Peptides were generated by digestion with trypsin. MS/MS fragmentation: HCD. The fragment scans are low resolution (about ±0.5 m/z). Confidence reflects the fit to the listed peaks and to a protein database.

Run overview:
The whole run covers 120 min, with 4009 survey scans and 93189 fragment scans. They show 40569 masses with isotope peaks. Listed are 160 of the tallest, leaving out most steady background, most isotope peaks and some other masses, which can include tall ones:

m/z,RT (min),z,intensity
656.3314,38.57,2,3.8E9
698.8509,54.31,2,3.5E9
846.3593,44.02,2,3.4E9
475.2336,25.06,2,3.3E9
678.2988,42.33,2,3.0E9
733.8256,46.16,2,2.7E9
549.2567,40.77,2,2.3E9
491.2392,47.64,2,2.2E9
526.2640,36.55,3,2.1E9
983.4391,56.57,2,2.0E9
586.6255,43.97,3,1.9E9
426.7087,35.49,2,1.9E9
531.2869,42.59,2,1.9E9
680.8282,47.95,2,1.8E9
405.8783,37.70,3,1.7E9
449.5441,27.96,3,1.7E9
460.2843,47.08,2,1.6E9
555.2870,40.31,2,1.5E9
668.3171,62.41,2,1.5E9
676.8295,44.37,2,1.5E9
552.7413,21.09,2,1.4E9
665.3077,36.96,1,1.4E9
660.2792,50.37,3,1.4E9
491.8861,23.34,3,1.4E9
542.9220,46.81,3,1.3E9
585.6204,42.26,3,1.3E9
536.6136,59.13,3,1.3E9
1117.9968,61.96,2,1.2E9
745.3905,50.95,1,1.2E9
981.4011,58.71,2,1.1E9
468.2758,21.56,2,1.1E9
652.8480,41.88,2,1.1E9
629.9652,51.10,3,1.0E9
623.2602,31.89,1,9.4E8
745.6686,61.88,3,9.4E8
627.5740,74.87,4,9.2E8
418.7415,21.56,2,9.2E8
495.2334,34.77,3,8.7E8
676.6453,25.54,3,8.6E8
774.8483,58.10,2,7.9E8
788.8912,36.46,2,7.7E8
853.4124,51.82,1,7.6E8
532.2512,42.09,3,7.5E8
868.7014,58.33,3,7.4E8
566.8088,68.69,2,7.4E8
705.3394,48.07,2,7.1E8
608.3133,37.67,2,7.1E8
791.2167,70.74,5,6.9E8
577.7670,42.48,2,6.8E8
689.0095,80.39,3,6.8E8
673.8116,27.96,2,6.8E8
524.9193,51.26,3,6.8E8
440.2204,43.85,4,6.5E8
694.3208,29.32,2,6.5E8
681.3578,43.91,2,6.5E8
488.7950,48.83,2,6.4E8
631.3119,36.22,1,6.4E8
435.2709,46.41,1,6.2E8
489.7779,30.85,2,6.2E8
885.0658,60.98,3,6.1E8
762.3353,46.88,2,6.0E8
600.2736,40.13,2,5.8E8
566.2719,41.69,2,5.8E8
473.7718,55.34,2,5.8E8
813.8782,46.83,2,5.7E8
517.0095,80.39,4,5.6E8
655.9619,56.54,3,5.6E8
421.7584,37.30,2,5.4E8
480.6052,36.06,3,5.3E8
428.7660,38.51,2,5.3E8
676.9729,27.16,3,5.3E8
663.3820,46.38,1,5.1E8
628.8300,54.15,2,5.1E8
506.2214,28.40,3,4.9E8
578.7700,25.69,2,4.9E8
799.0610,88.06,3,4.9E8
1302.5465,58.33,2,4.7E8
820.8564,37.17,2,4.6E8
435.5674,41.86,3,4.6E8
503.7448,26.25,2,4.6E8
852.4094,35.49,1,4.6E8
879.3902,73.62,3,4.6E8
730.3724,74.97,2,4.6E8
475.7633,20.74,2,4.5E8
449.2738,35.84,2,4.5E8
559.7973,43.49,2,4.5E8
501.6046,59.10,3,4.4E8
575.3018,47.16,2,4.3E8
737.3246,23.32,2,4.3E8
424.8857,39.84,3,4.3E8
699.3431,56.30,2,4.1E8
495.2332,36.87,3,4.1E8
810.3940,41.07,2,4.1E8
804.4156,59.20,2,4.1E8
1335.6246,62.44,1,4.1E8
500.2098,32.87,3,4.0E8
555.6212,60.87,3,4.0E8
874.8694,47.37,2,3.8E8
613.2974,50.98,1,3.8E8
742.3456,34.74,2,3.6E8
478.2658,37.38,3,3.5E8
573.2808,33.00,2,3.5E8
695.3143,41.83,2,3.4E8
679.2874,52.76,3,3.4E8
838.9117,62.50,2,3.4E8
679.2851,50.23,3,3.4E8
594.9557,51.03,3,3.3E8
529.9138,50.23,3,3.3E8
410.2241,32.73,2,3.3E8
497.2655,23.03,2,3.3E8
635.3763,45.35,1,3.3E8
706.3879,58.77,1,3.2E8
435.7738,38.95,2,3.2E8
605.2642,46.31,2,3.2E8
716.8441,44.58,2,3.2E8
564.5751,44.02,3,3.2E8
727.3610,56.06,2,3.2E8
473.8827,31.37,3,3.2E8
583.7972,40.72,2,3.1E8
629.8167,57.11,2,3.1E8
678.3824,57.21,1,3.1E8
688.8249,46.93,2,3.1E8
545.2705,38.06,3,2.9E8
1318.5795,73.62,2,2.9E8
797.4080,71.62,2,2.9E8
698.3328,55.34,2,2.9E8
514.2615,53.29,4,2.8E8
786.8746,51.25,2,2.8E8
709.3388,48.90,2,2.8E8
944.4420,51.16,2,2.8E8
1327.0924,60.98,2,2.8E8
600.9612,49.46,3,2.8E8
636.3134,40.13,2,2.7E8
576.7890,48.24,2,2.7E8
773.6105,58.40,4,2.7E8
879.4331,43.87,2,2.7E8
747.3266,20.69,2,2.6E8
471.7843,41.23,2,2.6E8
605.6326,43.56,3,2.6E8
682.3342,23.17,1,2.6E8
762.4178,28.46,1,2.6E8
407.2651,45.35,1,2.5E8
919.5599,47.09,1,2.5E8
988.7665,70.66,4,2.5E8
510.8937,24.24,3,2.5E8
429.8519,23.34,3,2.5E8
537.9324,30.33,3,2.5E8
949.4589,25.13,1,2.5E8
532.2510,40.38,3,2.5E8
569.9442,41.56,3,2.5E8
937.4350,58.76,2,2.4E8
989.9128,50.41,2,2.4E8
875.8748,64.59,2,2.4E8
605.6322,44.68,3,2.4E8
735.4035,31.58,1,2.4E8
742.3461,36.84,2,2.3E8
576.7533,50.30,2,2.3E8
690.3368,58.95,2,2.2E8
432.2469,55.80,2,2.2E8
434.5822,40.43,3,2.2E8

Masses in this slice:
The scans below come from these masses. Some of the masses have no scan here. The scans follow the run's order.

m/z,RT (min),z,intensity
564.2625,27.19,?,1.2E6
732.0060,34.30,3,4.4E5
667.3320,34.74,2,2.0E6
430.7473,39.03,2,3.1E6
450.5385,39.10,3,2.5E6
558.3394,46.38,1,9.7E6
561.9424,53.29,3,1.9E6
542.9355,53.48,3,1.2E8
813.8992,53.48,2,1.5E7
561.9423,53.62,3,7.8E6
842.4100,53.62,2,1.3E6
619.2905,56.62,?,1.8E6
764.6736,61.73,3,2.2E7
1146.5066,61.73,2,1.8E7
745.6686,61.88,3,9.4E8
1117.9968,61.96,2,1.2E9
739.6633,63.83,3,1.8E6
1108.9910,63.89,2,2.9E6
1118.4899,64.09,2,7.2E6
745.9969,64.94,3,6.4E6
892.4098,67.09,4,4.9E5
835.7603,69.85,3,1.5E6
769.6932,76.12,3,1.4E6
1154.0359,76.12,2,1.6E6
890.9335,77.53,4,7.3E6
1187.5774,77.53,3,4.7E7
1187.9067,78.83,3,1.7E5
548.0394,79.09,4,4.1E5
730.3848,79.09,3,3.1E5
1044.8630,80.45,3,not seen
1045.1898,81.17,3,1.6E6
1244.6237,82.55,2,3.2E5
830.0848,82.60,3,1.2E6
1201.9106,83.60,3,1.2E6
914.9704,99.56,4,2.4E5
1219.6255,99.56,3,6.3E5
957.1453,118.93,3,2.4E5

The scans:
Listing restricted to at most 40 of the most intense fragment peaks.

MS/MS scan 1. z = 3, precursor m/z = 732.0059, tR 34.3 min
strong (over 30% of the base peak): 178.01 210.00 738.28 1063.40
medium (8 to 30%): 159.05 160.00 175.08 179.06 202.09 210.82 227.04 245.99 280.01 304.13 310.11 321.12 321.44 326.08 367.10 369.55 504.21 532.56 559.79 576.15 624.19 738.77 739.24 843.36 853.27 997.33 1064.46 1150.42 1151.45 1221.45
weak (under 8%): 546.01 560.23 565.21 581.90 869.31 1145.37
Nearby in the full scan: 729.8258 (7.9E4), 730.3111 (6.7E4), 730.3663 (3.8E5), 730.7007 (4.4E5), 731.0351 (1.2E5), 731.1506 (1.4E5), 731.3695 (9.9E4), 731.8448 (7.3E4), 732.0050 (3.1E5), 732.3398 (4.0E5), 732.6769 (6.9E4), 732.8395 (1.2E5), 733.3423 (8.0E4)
Peak annotations:
175.08	y(1) +R
304.13	y(2) +E
504.21	y(4) +AE
321.12	y(5)++ +H
738.28	y(6) +P
369.55	y(6)++
853.27	y(7) +D
1063.40	y(9) +PL
1150.42	y(10) +S
576.15	y(10)++
1221.45	y(11) +A
560.23	y(15)+++
159.05	b(2) +SA
245.99	b(3) +S
202.09	b(4)++ +R
843.36	b(9)
624.19	y(5)-NH3
1064.46	y(9) M+1
Peptide call: SASRGGPETEASPLDPHAEER picked at isotope +1 [good, 90%]

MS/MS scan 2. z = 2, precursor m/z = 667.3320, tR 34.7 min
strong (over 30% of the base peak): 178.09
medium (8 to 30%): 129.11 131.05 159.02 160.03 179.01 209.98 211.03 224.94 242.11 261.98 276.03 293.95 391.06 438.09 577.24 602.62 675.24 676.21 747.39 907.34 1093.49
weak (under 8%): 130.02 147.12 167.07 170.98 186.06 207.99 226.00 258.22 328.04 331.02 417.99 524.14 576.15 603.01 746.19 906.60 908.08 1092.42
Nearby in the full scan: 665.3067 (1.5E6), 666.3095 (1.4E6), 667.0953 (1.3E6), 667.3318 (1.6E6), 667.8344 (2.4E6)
Peak annotations:
147.12	y(1) +K
276.03	y(2) +E
391.06	y(3) +D
576.15	y(5) +GK
675.24	y(6) +V
746.19	y(7) +A
1092.42	y(9) +WC[Carbamidomethyl]
242.11	b(2) +IQ
224.94	b(2)-NH3
159.02	Imm-W
Peptide call: IQWC[Carbamidomethyl]AVGKDEK [firm, 99%]

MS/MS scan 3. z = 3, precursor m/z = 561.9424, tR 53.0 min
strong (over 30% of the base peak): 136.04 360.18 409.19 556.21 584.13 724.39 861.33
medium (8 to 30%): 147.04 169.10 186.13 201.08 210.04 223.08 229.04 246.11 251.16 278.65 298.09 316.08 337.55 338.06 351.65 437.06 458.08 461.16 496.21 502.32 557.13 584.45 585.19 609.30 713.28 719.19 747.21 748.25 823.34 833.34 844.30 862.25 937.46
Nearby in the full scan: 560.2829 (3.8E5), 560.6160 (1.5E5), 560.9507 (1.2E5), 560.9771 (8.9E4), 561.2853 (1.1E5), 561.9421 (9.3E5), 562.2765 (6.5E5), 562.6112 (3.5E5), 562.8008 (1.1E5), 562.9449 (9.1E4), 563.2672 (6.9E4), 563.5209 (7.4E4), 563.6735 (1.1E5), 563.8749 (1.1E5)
Peak annotations:
147.04	y(1) +K
246.11	y(2) +V
409.19	y(3) +Y
496.21	y(4) +S
609.30	y(5) +L
724.39	y(6) +D
823.34	y(7) +V
937.46	y(8) +N
186.13	b(2) +[Carbamidomethyl]-AG
437.06	b(4) +HN
584.13	b(5) +F
747.21	b(6) +Y
861.33	b(7) +N
844.30	b(7)-NH3
556.21	parent-H2O+++
136.04	Imm-Y
748.25	b(6) M+1
862.25	b(7) M+1
Peptide call: [Carbamidomethyl]-AGHNFYNVDLSYVK [tentative, 60%] / AGH[Carbamidomethyl]NFYNVDLSYVK [speculative, 10%]
The fragments leave the site open.

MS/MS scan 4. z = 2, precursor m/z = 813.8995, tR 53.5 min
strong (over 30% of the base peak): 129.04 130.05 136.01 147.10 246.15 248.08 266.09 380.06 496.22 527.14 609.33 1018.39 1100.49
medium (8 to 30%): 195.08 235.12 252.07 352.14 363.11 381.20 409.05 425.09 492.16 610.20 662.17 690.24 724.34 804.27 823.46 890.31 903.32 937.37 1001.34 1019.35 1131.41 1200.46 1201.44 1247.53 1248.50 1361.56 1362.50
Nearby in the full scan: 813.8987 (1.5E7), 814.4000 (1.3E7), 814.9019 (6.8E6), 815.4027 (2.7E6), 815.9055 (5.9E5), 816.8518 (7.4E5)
Peak annotations:
147.10	y(1) +K
246.15	y(2) +V
409.05	y(3) +Y
496.22	y(4) +S
609.33	y(5) +L
724.34	y(6) +D
823.46	y(7) +V
937.37	y(8) +N
1100.49	y(9) +Y
1247.53	y(10) +F
1361.56	y(11) +N
129.04	b(2) +AG
266.09	b(3) +H
380.06	b(4) +N
527.14	b(5) +F
690.24	b(6) +Y
804.27	b(7) +N
903.32	b(8) +V
1018.39	b(9) +D
1131.41	b(10) +L
130.05	y(1)-NH3
248.08	b(3)-H2O
363.11	b(4)-NH3
1001.34	b(9)-NH3
1200.46	b(11)-H2O
352.14	a(4)
662.17	a(6)
136.01	Imm-Y
381.20	b(4) M+1
610.20	y(5) M+1
1019.35	b(9) M+1
1362.50	y(11) M+1
Peptide call: AGHNFYNVDLSYVK [firm, 99%]

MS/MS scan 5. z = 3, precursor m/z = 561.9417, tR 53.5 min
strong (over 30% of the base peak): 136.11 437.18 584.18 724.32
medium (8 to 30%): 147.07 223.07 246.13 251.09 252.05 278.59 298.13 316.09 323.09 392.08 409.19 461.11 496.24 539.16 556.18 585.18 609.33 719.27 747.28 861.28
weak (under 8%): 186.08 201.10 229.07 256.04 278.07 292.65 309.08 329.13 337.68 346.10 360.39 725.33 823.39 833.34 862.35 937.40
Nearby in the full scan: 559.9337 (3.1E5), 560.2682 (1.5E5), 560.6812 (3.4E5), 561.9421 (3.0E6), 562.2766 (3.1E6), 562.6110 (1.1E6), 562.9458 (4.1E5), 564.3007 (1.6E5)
Against scan 4, the neutral mass is about 57.02 Da heavier. The peaks in common include that scan's y(1), y(2), y(3), y(4), y(5), y(6), y(7) and y(8). Moved by the same mass: scan 4's b(2) to 186.08, b(3) to 323.09, b(4) to 437.18, b(5) to 584.18, b(6) to 747.28.
Peak annotations:
147.07	y(1) +K
246.13	y(2) +V
409.19	y(3) +Y
496.24	y(4) +S
609.33	y(5) +L
724.32	y(6) +D
823.39	y(7) +V
937.40	y(8) +N
186.08	b(2) +[Carbamidomethyl]-AG
323.09	b(3) +H
437.18	b(4) +N
584.18	b(5) +F
292.65	b(5)++
747.28	b(6) +Y
861.28	b(7) +N
229.07	y(2)-NH3
392.08	y(3)-NH3
719.27	a(6)
136.11	Imm-Y
585.18	b(5) M+1
725.33	y(6) M+1
862.35	b(7) M+1
Peptide call: [Carbamidomethyl]-AGHNFYNVDLSYVK [fair, 75%]

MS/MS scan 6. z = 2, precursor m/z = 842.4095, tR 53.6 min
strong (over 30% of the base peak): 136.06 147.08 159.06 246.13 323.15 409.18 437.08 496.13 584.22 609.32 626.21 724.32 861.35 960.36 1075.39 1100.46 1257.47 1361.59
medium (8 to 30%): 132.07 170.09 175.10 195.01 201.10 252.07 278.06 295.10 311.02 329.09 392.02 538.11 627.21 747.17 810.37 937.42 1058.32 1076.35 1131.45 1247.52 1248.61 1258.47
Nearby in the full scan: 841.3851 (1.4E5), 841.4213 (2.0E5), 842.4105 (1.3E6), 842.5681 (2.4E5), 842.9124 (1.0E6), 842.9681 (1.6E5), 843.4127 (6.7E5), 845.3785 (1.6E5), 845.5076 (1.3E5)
Compared with scan 4, the neutral mass is about 57.02 Da heavier. Shared peaks include scan 4's y(3), y(4), y(5), y(6), y(8), y(9), y(10) and y(11). Shifted by that mass: scan 4's b(3) to 323.15, b(4) to 437.08, b(5) to 584.22, b(6) to 747.17, b(7) to 861.35.
Peak annotations:
147.08	y(1) +K
246.13	y(2) +V
409.18	y(3) +Y
496.13	y(4) +S
609.32	y(5) +L
724.32	y(6) +D
937.42	y(8) +NV
1100.46	y(9) +Y
1247.52	y(10) +F
1361.59	y(11) +N
323.15	b(3) +[Carbamidomethyl]-AGH
437.08	b(4) +N
584.22	b(5) +F
747.17	b(6) +Y
861.35	b(7) +N
960.36	b(8) +V
1075.39	b(9) +D
538.11	b(9)++
1058.32	b(9)-NH3
1257.47	b(11)-H2O
295.10	a(3)
136.06	Imm-Y
1076.35	b(9) M+1
Peptide call: [Carbamidomethyl]-AGHNFYNVDLSYVK [tentative, 55%] / AGH[Carbamidomethyl]NFYNVDLSYVK [speculative, 15%]
The fragments leave the site open.

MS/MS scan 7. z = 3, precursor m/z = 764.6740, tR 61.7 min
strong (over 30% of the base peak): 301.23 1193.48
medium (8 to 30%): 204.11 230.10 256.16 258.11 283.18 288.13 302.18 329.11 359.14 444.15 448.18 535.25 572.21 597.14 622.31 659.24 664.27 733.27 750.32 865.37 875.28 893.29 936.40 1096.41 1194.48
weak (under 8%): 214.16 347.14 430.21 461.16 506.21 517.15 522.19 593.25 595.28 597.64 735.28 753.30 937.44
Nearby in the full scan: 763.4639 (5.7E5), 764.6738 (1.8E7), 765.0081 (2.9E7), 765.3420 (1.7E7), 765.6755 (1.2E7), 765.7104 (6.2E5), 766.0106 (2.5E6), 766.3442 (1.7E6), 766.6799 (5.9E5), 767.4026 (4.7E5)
Peak annotations: none
Peptide call: none found

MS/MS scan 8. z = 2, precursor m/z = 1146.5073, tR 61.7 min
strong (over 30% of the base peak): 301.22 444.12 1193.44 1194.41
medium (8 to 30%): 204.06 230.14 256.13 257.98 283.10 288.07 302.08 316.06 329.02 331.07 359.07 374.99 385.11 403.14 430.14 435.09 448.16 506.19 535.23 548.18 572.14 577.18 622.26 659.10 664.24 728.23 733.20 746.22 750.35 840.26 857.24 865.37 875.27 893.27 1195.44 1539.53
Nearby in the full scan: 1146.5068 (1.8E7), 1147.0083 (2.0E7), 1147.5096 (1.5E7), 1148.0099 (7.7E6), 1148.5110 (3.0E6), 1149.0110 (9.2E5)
Peak annotations: none
Peptide call: no peptide assigned

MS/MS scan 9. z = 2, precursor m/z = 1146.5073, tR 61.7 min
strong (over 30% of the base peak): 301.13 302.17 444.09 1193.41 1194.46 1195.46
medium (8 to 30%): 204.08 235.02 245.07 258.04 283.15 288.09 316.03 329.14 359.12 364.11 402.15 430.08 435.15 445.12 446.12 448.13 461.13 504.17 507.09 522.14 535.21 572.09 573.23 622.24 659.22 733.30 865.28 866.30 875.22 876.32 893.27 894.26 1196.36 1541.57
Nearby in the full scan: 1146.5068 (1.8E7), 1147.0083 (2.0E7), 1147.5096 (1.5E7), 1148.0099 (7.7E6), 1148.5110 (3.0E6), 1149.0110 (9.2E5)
Peak annotations: none
Peptide call: unknown

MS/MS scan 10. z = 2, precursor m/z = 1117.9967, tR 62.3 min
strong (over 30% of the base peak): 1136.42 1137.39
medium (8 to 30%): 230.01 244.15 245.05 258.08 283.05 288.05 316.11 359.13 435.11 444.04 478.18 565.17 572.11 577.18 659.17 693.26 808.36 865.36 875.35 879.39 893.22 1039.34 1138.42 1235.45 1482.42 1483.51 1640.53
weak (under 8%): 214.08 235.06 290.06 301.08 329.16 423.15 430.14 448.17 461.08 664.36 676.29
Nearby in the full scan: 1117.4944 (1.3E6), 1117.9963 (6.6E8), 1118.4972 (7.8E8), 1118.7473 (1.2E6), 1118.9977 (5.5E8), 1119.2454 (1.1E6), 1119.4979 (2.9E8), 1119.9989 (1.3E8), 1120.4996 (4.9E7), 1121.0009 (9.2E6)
Peak annotations:
244.15	y(2) +PK
478.18	y(4) +SF
565.17	y(5) +S
693.26	y(6) +Q
808.36	y(7) +D
879.39	y(8) +A
1039.34	y(9) +C[Carbamidomethyl]
1136.42	y(10) +P
1235.45	y(11) +V
1482.42	y(13) +SC[Carbamidomethyl]
1640.53	y(15) +SA
214.08	b(3) +AAA
301.08	b(4) +S
448.17	b(5) +F
461.08	y(4)-NH3
676.29	y(6)-NH3
283.05	b(4)-H2O
430.14	b(5)-H2O
577.18	b(6)-H2O
664.36	b(7)-H2O
1137.39	y(10) M+1
1483.51	y(13) M+1
Peptide call: AAASFFSASC[Carbamidomethyl]VPC[Carbamidomethyl]ADQSSFPK [firm, 99%]

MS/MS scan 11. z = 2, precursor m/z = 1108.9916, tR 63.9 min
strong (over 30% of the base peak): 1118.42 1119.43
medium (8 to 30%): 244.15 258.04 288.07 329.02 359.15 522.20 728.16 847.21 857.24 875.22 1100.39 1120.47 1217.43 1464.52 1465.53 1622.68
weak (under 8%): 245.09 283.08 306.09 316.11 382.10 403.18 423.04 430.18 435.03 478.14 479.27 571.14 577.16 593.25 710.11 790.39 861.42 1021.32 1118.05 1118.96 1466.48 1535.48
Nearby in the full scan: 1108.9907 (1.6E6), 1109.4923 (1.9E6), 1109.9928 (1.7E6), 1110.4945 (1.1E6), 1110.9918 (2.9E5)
Peak annotations:
244.15	y(2) +PK
478.14	y(4) +SF
790.39	y(7) +DQS[Dehydrated]
861.42	y(8) +A
1021.32	y(9) +C[Carbamidomethyl]
1118.42	y(10) +P
1217.43	y(11) +V
1464.52	y(13) +SC[Carbamidomethyl]
1535.48	y(14) +A
1622.68	y(15) +S
283.08	b(4)-H2O
430.18	b(5)-H2O
577.16	b(6)-H2O
1465.53	y(13) M+1
Peptide call: AAASFFSASC[Carbamidomethyl]VPC[Carbamidomethyl]ADQS[Dehydrated]SFPK [tentative, 45%] / AAASFFSASC[Carbamidomethyl]VPC[Carbamidomethyl]AD[Dehydrated]QSSFPK [speculative, 35%] / AAASFFSASC[Carbamidomethyl]VPC[Carbamidomethyl]ADQSS[Dehydrated]FPK [speculative, 10%]
The fragments leave the site open.

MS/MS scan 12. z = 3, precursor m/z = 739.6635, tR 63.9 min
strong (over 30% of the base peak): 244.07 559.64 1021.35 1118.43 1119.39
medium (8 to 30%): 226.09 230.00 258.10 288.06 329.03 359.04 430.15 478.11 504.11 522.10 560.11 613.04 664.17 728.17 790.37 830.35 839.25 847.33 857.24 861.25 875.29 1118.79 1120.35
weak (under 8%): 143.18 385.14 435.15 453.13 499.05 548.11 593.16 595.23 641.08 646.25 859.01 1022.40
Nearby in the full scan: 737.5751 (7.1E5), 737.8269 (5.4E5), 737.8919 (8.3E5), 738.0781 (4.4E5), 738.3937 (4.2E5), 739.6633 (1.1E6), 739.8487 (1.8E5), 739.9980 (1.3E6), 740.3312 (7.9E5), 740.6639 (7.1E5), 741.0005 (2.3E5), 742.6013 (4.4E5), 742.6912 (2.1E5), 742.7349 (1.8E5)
Peak annotations:
244.07	y(2) +PK
478.11	y(4) +SF
790.37	y(7) +D[Dehydrated]QS
861.25	y(8) +A
1021.35	y(9) +C[Carbamidomethyl]
1118.43	y(10) +P
559.64	y(10)++
143.18	b(2) +AA
595.23	b(6)
226.09	y(2)-H2O
548.11	y(5)-NH3
430.15	b(5)-H2O
664.17	b(7)-H2O
1022.40	y(9) M+1
Peptide call: AAASFFSASC[Carbamidomethyl]VPC[Carbamidomethyl]AD[Dehydrated]QSSFPK [speculative, 30%] / AAASFFSASC[Carbamidomethyl]VPC[Carbamidomethyl]ADQS[Dehydrated]SFPK [speculative, 5%]
The fragments leave the site open.

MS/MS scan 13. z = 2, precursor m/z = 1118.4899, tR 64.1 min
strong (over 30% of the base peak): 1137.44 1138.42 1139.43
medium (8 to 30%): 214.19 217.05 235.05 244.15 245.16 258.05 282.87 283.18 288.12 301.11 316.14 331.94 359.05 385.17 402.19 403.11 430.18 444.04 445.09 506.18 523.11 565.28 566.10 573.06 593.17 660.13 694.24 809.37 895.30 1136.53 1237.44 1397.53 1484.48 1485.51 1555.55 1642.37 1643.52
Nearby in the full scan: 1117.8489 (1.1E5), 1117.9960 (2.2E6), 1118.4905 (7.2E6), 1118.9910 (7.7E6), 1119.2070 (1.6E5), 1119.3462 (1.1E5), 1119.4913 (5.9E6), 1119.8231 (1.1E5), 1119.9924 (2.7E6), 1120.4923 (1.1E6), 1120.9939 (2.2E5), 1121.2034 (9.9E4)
Against scan 10, the neutral mass is about 0.99 Da heavier. Recurring here: scan 10's b(3), b(4), y(2) and y(5).
Peak annotations:
244.15	y(2) +PK
565.28	y(5) +SSF
694.24	y(6) +Q[Deamidated]
809.37	y(7) +D
1137.44	y(10) +PC[Carbamidomethyl]A
214.19	b(3) +AAA
301.11	b(4) +S
283.18	b(4)-H2O
430.18	b(5)-H2O
566.10	y(5) M+1
Peptide call: AAASFFSASC[Carbamidomethyl]VPC[Carbamidomethyl]ADQ[Deamidated]SSFPK [good, 90%]

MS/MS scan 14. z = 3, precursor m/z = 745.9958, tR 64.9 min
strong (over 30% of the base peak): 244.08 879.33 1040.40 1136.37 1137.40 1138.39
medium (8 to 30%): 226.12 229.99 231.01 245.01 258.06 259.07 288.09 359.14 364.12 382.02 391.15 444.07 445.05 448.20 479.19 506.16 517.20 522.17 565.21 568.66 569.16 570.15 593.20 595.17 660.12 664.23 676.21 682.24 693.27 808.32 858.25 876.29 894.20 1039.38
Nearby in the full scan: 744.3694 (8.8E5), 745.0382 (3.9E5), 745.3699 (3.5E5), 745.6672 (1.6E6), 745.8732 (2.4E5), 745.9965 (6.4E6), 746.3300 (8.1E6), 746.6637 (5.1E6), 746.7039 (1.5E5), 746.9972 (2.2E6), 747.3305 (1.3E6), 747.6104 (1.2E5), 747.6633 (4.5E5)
Peak annotations:
244.08	y(2) +PK
391.15	y(3) +F
565.21	y(5) +SS
693.27	y(6) +Q
808.32	y(7) +D
879.33	y(8) +A
1039.38	y(9) +C[Carbamidomethyl]
1136.37	y(10) +P
568.66	y(10)++
894.20	y(16)++
448.20	b(5)
595.17	b(6) +F
682.24	b(7) +S
226.12	y(2)-H2O
676.21	y(6)-NH3
664.23	b(7)-H2O
Peptide call: AAASFFSASC[Carbamidomethyl]VPC[Carbamidomethyl]ADQSSFPK picked at isotope +1 [fair, 65%]

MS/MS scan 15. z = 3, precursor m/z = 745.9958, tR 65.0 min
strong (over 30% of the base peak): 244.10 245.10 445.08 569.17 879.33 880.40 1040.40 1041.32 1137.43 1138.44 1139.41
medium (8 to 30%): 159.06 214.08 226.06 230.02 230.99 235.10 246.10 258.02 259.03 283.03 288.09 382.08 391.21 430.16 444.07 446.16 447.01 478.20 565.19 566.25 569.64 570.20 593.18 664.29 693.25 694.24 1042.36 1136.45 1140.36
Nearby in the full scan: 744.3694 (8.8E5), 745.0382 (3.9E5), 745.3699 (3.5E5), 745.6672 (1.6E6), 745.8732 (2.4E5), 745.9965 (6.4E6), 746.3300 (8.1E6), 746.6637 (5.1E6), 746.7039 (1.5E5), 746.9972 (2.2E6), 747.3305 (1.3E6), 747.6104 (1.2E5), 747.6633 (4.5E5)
Same neutral mass as scan 13, at another charge. The peaks in common include that scan's b(3), y(2), y(5), y(6) and y(10).
Peak annotations:
244.10	y(2) +PK
391.21	y(3) +F
478.20	y(4) +S
565.19	y(5) +S
694.24	y(6) +Q[Deamidated]
880.40	y(8) +AD
1040.40	y(9) +C[Carbamidomethyl]
1137.43	y(10) +P
569.17	y(10)++
214.08	b(3) +AAA
226.06	y(2)-H2O
430.16	b(5)-H2O
664.29	b(7)-H2O
283.03	b(4)-H2O or y(5)++
Peptide call: AAASFFSASC[Carbamidomethyl]VPC[Carbamidomethyl]ADQ[Deamidated]SSFPK [fair, 80%]

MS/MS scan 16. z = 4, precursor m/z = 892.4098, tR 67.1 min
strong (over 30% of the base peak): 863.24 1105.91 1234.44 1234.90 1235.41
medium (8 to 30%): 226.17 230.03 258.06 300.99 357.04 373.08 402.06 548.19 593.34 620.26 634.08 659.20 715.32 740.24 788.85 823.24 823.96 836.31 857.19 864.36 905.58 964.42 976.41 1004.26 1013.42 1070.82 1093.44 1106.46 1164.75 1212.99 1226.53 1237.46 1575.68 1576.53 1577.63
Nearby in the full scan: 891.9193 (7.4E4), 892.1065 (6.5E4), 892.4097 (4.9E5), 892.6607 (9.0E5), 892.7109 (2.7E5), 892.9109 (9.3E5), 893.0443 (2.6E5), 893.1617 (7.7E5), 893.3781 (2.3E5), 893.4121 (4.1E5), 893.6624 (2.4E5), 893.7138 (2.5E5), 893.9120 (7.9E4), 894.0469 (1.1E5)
Peak annotations:
548.19	y(5)
836.31	y(8) +C[Carbamidomethyl]AG
1237.46	y(11) +C[Carbamidomethyl]QL
1575.68	y(14) +PKL
905.58	y(16)++ +SF
1013.42	y(18)++ +QS
1070.82	y(19)++ +D
1105.91	y(20)++ +A
1234.90	y(22)++ +PC[Carbamidomethyl]
300.99	b(4)
402.06	y(4)-H2O
659.20	y(7)-NH3
1576.53	y(14) M+1
Peptide call: AAASFFSASC[Carbamidomethyl]VPC[Carbamidomethyl]ADQSSFPKLC[Carbamidomethyl]QLC[Carbamidomethyl]AGKGTDK [good, 90%]

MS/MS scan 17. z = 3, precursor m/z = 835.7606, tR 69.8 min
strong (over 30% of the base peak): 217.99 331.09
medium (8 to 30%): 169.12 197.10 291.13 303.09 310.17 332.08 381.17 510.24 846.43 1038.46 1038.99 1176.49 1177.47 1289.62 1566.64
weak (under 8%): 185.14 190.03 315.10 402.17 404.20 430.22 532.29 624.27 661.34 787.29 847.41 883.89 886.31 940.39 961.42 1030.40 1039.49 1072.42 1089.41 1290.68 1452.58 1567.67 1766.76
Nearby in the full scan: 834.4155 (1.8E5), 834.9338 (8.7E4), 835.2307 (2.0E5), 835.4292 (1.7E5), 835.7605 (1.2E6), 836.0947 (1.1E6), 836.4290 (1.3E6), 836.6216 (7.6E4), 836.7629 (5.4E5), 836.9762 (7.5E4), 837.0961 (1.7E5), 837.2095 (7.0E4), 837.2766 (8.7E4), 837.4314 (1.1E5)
Peak annotations:
291.13	y(3) +GSK
404.20	y(4) +L
532.29	y(5) +Q
661.34	y(6) +E
846.43	y(8) +GK
961.42	y(9) +D
1089.41	y(10) +Q
1176.49	y(11) +S
1289.62	y(12) +L
1452.58	y(13) +Y
1566.64	y(14) +N
1766.76	y(16) +AE
883.89	y(16)++
940.39	y(17)++ +L
1038.46	y(19)++ +PV
217.99	b(2) +C[Carbamidomethyl]G
331.09	b(3) +L
430.22	b(4) +V
1072.42	y(10)-NH3
190.03	a(2)
303.09	a(3)
402.17	a(4)
847.41	y(8) M+1
1177.47	y(11) M+1
1290.68	y(12) M+1
1567.67	y(14) M+1
Peptide call: C[Carbamidomethyl]GLVPVLAENYLSQDGKEQLGSK [firm, 99%]

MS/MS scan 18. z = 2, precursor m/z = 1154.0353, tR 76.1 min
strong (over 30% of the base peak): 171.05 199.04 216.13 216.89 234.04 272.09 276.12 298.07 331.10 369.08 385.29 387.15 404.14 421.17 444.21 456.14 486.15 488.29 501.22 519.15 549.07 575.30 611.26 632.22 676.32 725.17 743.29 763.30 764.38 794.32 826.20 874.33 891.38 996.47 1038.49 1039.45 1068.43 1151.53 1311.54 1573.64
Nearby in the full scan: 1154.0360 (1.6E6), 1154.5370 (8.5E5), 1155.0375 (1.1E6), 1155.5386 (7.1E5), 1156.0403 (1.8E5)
Peak annotations:
488.29	y(4)
575.30	y(5) +S
676.32	y(6) +T
763.30	y(7) +S
891.38	y(8) +Q
1038.49	y(9) +F
1151.53	y(10) +L
1311.54	y(11) +C[Carbamidomethyl]
171.05	b(2) +AV
272.09	b(3) +T
387.15	b(4) +D
996.47	b(9)
369.08	b(4)-H2O
519.15	a(5)
764.38	y(7) M+1
1039.45	y(9) M+1
Peptide call: AVTDC[Carbamidomethyl]TSNFC[Carbamidomethyl]LFQSTSKDLL [firm, 99%]

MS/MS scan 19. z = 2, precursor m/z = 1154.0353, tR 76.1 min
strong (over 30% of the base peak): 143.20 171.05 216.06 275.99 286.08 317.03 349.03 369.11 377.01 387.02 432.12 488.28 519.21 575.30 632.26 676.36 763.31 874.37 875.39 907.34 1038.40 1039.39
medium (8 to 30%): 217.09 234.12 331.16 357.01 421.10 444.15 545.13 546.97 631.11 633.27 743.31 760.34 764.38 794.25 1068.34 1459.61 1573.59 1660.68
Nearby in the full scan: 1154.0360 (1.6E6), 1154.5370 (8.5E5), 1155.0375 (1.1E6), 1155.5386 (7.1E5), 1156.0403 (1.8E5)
The same precursor as scan 18 and at about the same time. Shared peaks include that scan's b(2), b(4), y(4), y(5), y(6), y(7) and y(9).
Peak annotations:
488.28	y(4)
575.30	y(5) +S
676.36	y(6) +T
763.31	y(7) +S
1038.40	y(9) +FQ
171.05	b(2) +AV
387.02	b(4) +TD
546.97	b(5) +C[Carbamidomethyl]
874.37	y(8)-NH3
369.11	b(4)-H2O
143.20	a(2)
519.21	a(5)
764.38	y(7) M+1
Peptide call: AVTDC[Carbamidomethyl]TSNFC[Carbamidomethyl]LFQSTSKDLL [good, 90%]

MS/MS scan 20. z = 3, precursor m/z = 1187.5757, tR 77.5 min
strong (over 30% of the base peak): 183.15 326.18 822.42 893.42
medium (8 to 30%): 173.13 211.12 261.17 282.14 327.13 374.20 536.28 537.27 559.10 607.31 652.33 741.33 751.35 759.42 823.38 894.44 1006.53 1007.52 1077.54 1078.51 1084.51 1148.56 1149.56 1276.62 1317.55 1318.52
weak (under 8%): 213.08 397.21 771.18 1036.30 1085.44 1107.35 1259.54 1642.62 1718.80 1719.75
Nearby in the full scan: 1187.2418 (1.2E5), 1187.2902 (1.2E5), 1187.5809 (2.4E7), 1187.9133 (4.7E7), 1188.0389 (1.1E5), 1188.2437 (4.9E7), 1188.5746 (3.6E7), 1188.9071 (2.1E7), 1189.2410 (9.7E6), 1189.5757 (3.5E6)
Peak annotations:
261.17	y(2) +NK
374.20	y(3) +I
537.27	y(4) +Y
652.33	y(5) +D
751.35	y(6) +V
822.42	y(7) +A
893.42	y(8) +A
1006.53	y(9) +L
1077.54	y(10) +A
1148.56	y(11) +A
1276.62	y(12) +Q
1718.80	y(16)
183.15	b(2)-H2O
173.13	a(2)
823.38	y(7) M+1
894.44	y(8) M+1
1007.52	y(9) M+1
1149.56	y(11) M+1
1719.75	y(16) M+1
Peptide call: SIPLDPIAGYKEPAC[Carbamidomethyl]DDPDTEQAALAAVDYINK [good, 90%]

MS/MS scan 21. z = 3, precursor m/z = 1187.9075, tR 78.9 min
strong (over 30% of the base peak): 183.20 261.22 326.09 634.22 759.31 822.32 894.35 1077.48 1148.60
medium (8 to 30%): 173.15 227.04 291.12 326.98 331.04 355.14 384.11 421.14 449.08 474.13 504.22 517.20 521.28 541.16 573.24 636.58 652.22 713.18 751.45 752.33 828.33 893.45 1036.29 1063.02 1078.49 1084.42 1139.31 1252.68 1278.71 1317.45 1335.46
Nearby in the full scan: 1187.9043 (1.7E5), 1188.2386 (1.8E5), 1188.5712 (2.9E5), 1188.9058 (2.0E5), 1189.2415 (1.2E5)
Peak annotations:
261.22	y(2) +NK
652.22	y(5) +DYI
751.45	y(6) +V
822.32	y(7) +A
893.45	y(8) +A
1077.48	y(10) +AL
1148.60	y(11) +A
1139.31	y(21)++
183.20	b(2)-H2O
173.15	a(2)
Peptide call: SIPLDPIAGYKEPAC[Carbamidomethyl]DDPDTEQAALAAVDYINK picked at isotope +1 [good, 85%]

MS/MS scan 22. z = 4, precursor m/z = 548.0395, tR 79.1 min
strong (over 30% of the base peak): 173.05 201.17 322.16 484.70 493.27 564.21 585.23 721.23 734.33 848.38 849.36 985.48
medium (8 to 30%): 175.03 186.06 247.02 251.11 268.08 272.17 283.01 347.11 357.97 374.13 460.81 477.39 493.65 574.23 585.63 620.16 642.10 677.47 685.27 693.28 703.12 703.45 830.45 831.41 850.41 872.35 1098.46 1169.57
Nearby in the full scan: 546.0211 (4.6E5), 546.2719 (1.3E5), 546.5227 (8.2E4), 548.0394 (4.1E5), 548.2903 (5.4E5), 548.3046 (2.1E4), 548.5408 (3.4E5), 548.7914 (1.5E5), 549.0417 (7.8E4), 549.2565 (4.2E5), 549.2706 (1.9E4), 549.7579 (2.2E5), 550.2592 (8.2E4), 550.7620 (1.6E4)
Peak annotations:
175.03	y(1) +R
322.16	y(2) +F
564.21	y(4) +LE
677.47	y(5) +L
734.33	y(6) +G
848.38	y(7) +N
985.48	y(8) +H
493.27	y(8)++
1098.46	y(9) +L
1169.57	y(10) +A
585.23	y(10)++
642.10	y(11)++ +L
685.27	y(12)++ +S
574.23	b(6)
721.23	b(7) +F
830.45	y(7)-H2O
374.13	a(4)
693.28	a(7)
849.36	y(7) M+1
Peptide call: TDGKGDFVSLALHNGLLEFR [firm, 99%]

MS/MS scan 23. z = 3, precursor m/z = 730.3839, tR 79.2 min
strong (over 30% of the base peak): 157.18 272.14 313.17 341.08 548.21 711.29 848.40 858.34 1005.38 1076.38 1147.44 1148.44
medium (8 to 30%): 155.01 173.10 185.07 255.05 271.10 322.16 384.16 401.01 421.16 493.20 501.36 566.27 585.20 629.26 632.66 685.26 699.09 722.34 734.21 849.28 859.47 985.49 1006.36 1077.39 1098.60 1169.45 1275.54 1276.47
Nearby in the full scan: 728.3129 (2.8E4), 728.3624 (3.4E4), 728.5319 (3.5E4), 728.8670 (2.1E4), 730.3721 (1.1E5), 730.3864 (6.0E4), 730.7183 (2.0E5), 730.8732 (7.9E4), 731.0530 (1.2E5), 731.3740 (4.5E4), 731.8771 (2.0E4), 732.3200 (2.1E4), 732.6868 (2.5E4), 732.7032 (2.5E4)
The same neutral mass as scan 22, at another charge and at about the same time. Shared peaks include that scan's y(6), y(7), y(8), y(8)++, y(9), y(10), y(10)++ and y(12)++.
Peak annotations:
322.16	y(2) +FR
734.21	y(6)
848.40	y(7) +N
985.49	y(8) +H
493.20	y(8)++
1098.60	y(9) +L
1169.45	y(10) +A
585.20	y(10)++
685.26	y(12)++ +SL
157.18	y(1)-H2O
384.16	b(4)-H2O
849.28	y(7) M+1
Peptide call: TDGKGDFVSLALHNGLLEFR [good, 90%]

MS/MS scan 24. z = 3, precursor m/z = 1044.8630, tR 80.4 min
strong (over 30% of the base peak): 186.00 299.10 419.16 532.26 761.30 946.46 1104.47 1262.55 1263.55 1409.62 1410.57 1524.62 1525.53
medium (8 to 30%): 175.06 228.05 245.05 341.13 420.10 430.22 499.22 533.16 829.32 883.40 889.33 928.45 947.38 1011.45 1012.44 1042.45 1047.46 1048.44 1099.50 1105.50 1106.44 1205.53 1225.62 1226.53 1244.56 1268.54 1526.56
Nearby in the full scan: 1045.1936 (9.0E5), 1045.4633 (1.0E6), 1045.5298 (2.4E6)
Peak annotations:
175.06	y(1) +R
419.16	y(3) +PF
532.26	y(4) +I
761.30	y(7) +GGD
889.33	y(8) +Q
946.46	y(9) +G
1047.46	y(10) +T
1104.47	y(11) +G
1205.53	y(12) +T
1262.55	y(13) +G
1409.62	y(14) +F
1524.62	y(15) +D
186.00	b(2) +AN
299.10	b(3) +L
499.22	b(5) +LS
928.45	b(9)
1042.45	b(10) +N
1268.54	b(12) +PE
1244.56	y(13)-H2O
420.10	y(3) M+1
533.16	y(4) M+1
947.38	y(9) M+1
1048.44	y(10) M+1
1105.50	y(11) M+1
1263.55	y(13) M+1
1410.57	y(14) M+1
1525.53	y(15) M+1
Peptide call: ANLLSPFGKNPELQVDFGTGTGQGGDIPFR [firm, 99%]

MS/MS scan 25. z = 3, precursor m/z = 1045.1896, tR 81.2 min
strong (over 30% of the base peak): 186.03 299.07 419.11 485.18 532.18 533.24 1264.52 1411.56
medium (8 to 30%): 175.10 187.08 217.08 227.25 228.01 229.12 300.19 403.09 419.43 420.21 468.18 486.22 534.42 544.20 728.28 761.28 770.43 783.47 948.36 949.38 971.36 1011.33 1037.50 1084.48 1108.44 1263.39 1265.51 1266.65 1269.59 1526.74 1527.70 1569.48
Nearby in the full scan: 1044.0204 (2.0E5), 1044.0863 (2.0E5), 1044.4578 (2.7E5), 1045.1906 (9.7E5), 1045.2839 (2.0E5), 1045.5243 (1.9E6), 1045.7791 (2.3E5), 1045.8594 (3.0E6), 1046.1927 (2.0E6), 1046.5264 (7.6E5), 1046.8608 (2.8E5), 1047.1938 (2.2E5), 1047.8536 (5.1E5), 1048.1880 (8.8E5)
Peak annotations:
175.10	y(1) +R
419.11	y(3) +PF
532.18	y(4) +I
761.28	y(7) +GGD
1263.39	y(13)
1269.59	y(24)++
186.03	b(2) +AN
299.07	b(3) +L
1037.50	y(20)-H2O++
Peptide call: ANLLSPFGKNPELQVDFGTGTGQ[Deamidated]GGDIPFR [tentative, 45%] / ANLLSPFGKN[Deamidated]PELQVDFGTGTGQGGDIPFR [speculative, 20%] / ANLLSPFGKNPELQ[Deamidated]VDFGTGTGQGGDIPFR [speculative, 10%] / AN[Deamidated]LLSPFGKNPELQVDFGTGTGQGGDIPFR [speculative, 5%]
The fragments leave the site open.

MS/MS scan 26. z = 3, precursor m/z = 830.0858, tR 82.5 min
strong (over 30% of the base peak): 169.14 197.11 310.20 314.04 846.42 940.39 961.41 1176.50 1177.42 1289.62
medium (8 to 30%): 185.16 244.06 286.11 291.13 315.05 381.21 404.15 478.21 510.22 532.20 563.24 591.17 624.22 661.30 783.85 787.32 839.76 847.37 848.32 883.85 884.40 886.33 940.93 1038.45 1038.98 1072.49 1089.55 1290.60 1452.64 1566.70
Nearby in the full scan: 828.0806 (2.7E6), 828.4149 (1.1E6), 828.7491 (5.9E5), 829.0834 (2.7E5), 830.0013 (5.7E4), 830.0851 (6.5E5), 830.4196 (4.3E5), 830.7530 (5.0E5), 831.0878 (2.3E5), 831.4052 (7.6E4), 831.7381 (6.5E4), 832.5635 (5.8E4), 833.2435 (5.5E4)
Peak annotations: none
Peptide call: unassigned

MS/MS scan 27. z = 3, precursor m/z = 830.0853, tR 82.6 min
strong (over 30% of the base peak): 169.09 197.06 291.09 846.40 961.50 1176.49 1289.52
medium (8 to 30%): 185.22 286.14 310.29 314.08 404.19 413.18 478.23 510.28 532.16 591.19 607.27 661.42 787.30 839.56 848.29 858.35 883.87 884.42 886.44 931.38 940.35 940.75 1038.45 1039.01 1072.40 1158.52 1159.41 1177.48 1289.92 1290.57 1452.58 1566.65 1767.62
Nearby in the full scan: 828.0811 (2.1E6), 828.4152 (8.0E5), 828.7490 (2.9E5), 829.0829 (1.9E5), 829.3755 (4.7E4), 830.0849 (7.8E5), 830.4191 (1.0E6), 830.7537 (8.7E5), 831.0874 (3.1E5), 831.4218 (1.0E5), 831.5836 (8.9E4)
Against scan 17, the neutral mass is about 17.03 Da lighter. Shared peaks include that scan's y(6), y(8), y(9), y(11), y(12), y(13), y(14) and y(17)++. Shifted by that mass: scan 17's b(3) to 314.08, b(4) to 413.18.
Peak annotations:
291.09	y(3) +GSK
404.19	y(4) +L
532.16	y(5) +Q
661.42	y(6) +E
846.40	y(8) +GK
961.50	y(9) +D
1176.49	y(11) +SQ
1289.52	y(12) +L
1452.58	y(13) +Y
1566.65	y(14) +N
848.29	y(15)++ +E
884.42	y(16)++ +A
940.75	y(17)++ +L
1039.01	y(19)++ +PV
314.08	b(3) +C[Pyro-carbamidomethyl]GL
413.18	b(4) +V
510.28	b(5) +P
1072.40	y(10)-NH3
1158.52	y(11)-H2O
839.56	y(15)-H2O++
931.38	y(17)-H2O++
286.14	a(3)
591.19	b(6)-H2O or b(11)-H2O++
1177.48	y(11) M+1
Peptide call: C[Pyro-carbamidomethyl]GLVPVLAENYLSQDGKEQLGSK [fair, 70%]

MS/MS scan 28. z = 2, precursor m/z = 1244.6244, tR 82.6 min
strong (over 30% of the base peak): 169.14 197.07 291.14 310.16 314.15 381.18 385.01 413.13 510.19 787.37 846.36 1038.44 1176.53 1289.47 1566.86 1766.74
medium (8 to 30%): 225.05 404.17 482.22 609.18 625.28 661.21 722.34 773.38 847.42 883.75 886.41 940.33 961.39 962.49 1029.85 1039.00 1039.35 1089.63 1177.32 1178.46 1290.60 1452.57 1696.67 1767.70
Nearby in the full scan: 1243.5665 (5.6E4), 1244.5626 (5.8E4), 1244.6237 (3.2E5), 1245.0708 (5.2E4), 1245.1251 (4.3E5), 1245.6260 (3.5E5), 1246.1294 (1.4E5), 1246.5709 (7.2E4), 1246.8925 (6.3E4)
Against scan 17, this peptide measures about 17.03 Da lighter. The peaks in common include that scan's y(11), y(12), y(13), y(14), y(16), y(16)++, y(17)++ and y(19)++. Moved by the same mass: scan 17's b(3) to 314.15, b(4) to 413.13.
Peak annotations:
291.14	y(3) +GSK
404.17	y(4) +L
661.21	y(6) +EQ
846.36	y(8) +GK
961.39	y(9) +D
1089.63	y(10) +Q
1176.53	y(11) +S
1289.47	y(12) +L
1452.57	y(13) +Y
1566.86	y(14) +N
1766.74	y(16) +AE
883.75	y(16)++
940.33	y(17)++ +L
1038.44	y(19)++ +PV
314.15	b(3) +C[Pyro-carbamidomethyl]GL
413.13	b(4) +V
510.19	b(5) +P
609.18	b(6) +V
722.34	b(7) +L
482.22	a(5)
847.42	y(8) M+1
962.49	y(9) M+1
1290.60	y(12) M+1
1767.70	y(16) M+1
Peptide call: C[Pyro-carbamidomethyl]GLVPVLAENYLSQDGKEQLGSK [fair, 70%]

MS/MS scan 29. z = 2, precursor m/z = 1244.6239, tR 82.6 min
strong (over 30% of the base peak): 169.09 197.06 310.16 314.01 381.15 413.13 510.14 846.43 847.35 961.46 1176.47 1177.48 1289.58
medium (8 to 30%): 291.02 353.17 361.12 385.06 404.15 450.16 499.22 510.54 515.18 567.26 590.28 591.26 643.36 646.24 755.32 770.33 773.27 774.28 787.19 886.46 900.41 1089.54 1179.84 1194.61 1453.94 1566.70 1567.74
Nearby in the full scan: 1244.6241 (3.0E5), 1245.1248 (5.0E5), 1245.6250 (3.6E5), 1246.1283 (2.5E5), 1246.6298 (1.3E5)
Against scan 17, the neutral mass is about 17.03 Da lighter. Shared peaks include scan 17's y(3), y(4), y(8), y(9), y(10), y(11), y(12) and y(14). Moved by the same mass: scan 17's b(3) to 314.01, b(4) to 413.13.
Peak annotations:
291.02	y(3) +GSK
404.15	y(4) +L
846.43	y(8)
961.46	y(9) +D
1089.54	y(10) +Q
1176.47	y(11) +S
1289.58	y(12) +L
1566.70	y(14) +NY
314.01	b(3) +C[Pyro-carbamidomethyl]GL
413.13	b(4) +V
510.14	b(5) +P
515.18	y(5)-NH3
643.36	y(6)-H2O
591.26	b(6)-H2O
385.06	a(4)
847.35	y(8) M+1
1177.48	y(11) M+1
1567.74	y(14) M+1
Peptide call: C[Pyro-carbamidomethyl]GLVPVLAENYLSQDGKEQLGSK [fair, 70%]

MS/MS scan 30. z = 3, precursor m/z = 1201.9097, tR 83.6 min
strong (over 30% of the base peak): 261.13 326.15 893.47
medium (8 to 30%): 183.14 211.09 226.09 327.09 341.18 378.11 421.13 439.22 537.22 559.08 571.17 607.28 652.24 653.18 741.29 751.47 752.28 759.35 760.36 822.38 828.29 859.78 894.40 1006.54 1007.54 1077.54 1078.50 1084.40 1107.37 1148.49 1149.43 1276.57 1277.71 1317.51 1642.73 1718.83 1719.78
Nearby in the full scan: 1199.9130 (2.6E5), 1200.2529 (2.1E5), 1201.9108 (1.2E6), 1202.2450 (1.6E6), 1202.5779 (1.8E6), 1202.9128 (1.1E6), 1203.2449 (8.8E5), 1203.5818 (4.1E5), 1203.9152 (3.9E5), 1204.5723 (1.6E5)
Peak annotations:
261.13	y(2) +NK
537.22	y(4) +YI
652.24	y(5) +D
822.38	y(7) +AV
893.47	y(8) +A
1006.54	y(9) +L
1077.54	y(10) +A
1148.49	y(11) +A
1276.57	y(12) +Q
1718.83	y(16)
859.78	y(16)++
341.18	b(3) +[Carbamyl]-SIP
828.29	b(15)++
226.09	b(2)-H2O
751.47	y(6) or a(7)
653.18	y(5) M+1
894.40	y(8) M+1
1007.54	y(9) M+1
1277.71	y(12) M+1
1719.78	y(16) M+1
Peptide call: [Carbamyl]-SIPLDPIAGYKEPAC[Carbamidomethyl]DDPDTEQAALAAVDYINK [speculative, 35%]

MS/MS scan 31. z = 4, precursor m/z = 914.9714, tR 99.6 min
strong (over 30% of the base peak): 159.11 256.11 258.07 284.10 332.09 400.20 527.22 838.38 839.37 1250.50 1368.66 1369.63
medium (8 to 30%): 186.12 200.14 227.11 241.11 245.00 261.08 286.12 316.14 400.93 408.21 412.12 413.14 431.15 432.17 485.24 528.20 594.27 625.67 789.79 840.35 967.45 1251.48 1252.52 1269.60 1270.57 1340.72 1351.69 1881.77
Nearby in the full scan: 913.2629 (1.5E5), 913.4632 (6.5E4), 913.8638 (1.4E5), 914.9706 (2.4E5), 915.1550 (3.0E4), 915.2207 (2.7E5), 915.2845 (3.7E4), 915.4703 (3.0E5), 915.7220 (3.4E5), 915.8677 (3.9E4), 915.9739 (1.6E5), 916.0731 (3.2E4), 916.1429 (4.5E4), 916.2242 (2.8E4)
Peak annotations:
261.08	y(3) +GGK
332.09	y(4) +A
431.15	y(5) +V
594.27	y(6) +Y
838.38	y(8) +PF
967.45	y(9) +E
1250.50	y(11) +PW
625.67	y(11)++
286.12	b(2) +WV
400.20	b(3) +N
1351.69	b(11)
186.12	y(2)-H2O
413.14	y(5)-H2O
258.07	a(2)
485.24	a(4) or b(8)++
159.11	Imm-W
839.37	y(8) M+1
1251.48	y(11) M+1
Peptide call: WVNLPEETLLRPAYVVPWQDPWEPFYVAGGK [good, 90%]

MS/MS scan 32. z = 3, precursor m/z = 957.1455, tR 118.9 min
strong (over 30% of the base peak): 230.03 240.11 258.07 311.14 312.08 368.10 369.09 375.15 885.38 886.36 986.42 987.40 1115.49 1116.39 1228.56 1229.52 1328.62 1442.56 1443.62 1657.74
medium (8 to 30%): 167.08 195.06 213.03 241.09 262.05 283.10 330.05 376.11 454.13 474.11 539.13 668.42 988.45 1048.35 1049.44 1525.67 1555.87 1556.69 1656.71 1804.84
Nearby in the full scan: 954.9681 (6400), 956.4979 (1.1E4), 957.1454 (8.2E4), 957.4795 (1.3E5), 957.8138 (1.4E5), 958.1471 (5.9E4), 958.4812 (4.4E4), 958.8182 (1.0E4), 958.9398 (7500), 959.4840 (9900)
Peak annotations:
262.05	y(2) +SR
375.15	y(3) +L
474.11	y(4) +V
668.42	y(5) +H[Carbamidomethyl]
885.38	y(7) +GC[Carbamidomethyl]
986.42	y(8) +T
1115.49	y(9) +E
1228.56	y(10) +L
1442.56	y(12) +DV
1555.87	y(13) +L
1656.71	y(14) +T
258.07	b(2) +QE
240.11	b(2)-H2O
311.14	b(3)-H2O
312.08	b(3)-NH3
368.10	b(4)-H2O
369.09	b(4)-NH3
539.13	b(6)-NH3
1525.67	b(14)-NH3
230.03	a(2)
1048.35	y(17)-H2O++ or b(10)-H2O
886.36	y(7) M+1
1116.39	y(9) M+1
1229.52	y(10) M+1
1556.69	y(13) M+1
Peptide call: QEAGLGSLFYFTLDVLETGC[Carbamidomethyl]H[Carbamidomethyl]VLSR [good, 90%]

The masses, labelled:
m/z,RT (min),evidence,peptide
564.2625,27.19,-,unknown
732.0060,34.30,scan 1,SASRGGPETEASPLDPHAEER picked at isotope +1
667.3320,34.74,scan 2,IQWC[Carbamidomethyl]AVGKDEK
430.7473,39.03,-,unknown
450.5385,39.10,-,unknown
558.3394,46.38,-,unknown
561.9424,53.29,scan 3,[Carbamidomethyl]-AGHNFYNVDLSYVK (uncertain)
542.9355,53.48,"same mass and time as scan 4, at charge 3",AGHNFYNVDLSYVK
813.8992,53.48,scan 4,AGHNFYNVDLSYVK
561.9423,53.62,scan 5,[Carbamidomethyl]-AGHNFYNVDLSYVK (uncertain)
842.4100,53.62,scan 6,[Carbamidomethyl]-AGHNFYNVDLSYVK (uncertain)
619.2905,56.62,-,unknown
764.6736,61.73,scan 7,unknown
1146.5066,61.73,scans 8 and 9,unknown
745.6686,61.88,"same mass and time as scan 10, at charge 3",AAASFFSASC[Carbamidomethyl]VPC[Carbamidomethyl]ADQSSFPK
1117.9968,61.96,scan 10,AAASFFSASC[Carbamidomethyl]VPC[Carbamidomethyl]ADQSSFPK
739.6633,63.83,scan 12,AAASFFSASC[Carbamidomethyl]VPC[Carbamidomethyl]AD[Dehydrated]QSSFPK (only a guess)
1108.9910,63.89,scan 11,AAASFFSASC[Carbamidomethyl]VPC[Carbamidomethyl]ADQS[Dehydrated]SFPK (site uncertain)
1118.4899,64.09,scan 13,AAASFFSASC[Carbamidomethyl]VPC[Carbamidomethyl]ADQ[Deamidated]SSFPK
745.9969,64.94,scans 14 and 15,AAASFFSASC[Carbamidomethyl]VPC[Carbamidomethyl]ADQ[Deamidated]SSFPK (uncertain)
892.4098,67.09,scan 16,AAASFFSASC[Carbamidomethyl]VPC[Carbamidomethyl]ADQSSFPKLC[Carbamidomethyl]QLC[Carbamidomethyl]AGKGTDK
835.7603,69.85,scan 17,C[Carbamidomethyl]GLVPVLAENYLSQDGKEQLGSK
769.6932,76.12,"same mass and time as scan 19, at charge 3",AVTDC[Carbamidomethyl]TSNFC[Carbamidomethyl]LFQSTSKDLL
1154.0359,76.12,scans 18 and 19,AVTDC[Carbamidomethyl]TSNFC[Carbamidomethyl]LFQSTSKDLL
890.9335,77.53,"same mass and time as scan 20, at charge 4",SIPLDPIAGYKEPAC[Carbamidomethyl]DDPDTEQAALAAVDYINK
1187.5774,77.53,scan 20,SIPLDPIAGYKEPAC[Carbamidomethyl]DDPDTEQAALAAVDYINK
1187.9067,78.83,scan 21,SIPLDPIAGYKEPAC[Carbamidomethyl]DDPDTEQAALAAVDYINK picked at isotope +1
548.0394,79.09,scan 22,TDGKGDFVSLALHNGLLEFR
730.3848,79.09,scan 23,TDGKGDFVSLALHNGLLEFR
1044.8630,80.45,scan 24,ANLLSPFGKNPELQVDFGTGTGQGGDIPFR
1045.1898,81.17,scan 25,ANLLSPFGKNPELQVDFGTGTGQ[Deamidated]GGDIPFR (only a guess)
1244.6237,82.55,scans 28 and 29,C[Pyro-carbamidomethyl]GLVPVLAENYLSQDGKEQLGSK (uncertain)
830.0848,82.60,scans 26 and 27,C[Pyro-carbamidomethyl]GLVPVLAENYLSQDGKEQLGSK (uncertain)
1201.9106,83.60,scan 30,[Carbamyl]-SIPLDPIAGYKEPAC[Carbamidomethyl]DDPDTEQAALAAVDYINK (only a guess)
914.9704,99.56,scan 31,WVNLPEETLLRPAYVVPWQDPWEPFYVAGGK
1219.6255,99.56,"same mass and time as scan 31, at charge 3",WVNLPEETLLRPAYVVPWQDPWEPFYVAGGK
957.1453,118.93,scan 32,QEAGLGSLFYFTLDVLETGC[Carbamidomethyl]H[Carbamidomethyl]VLSR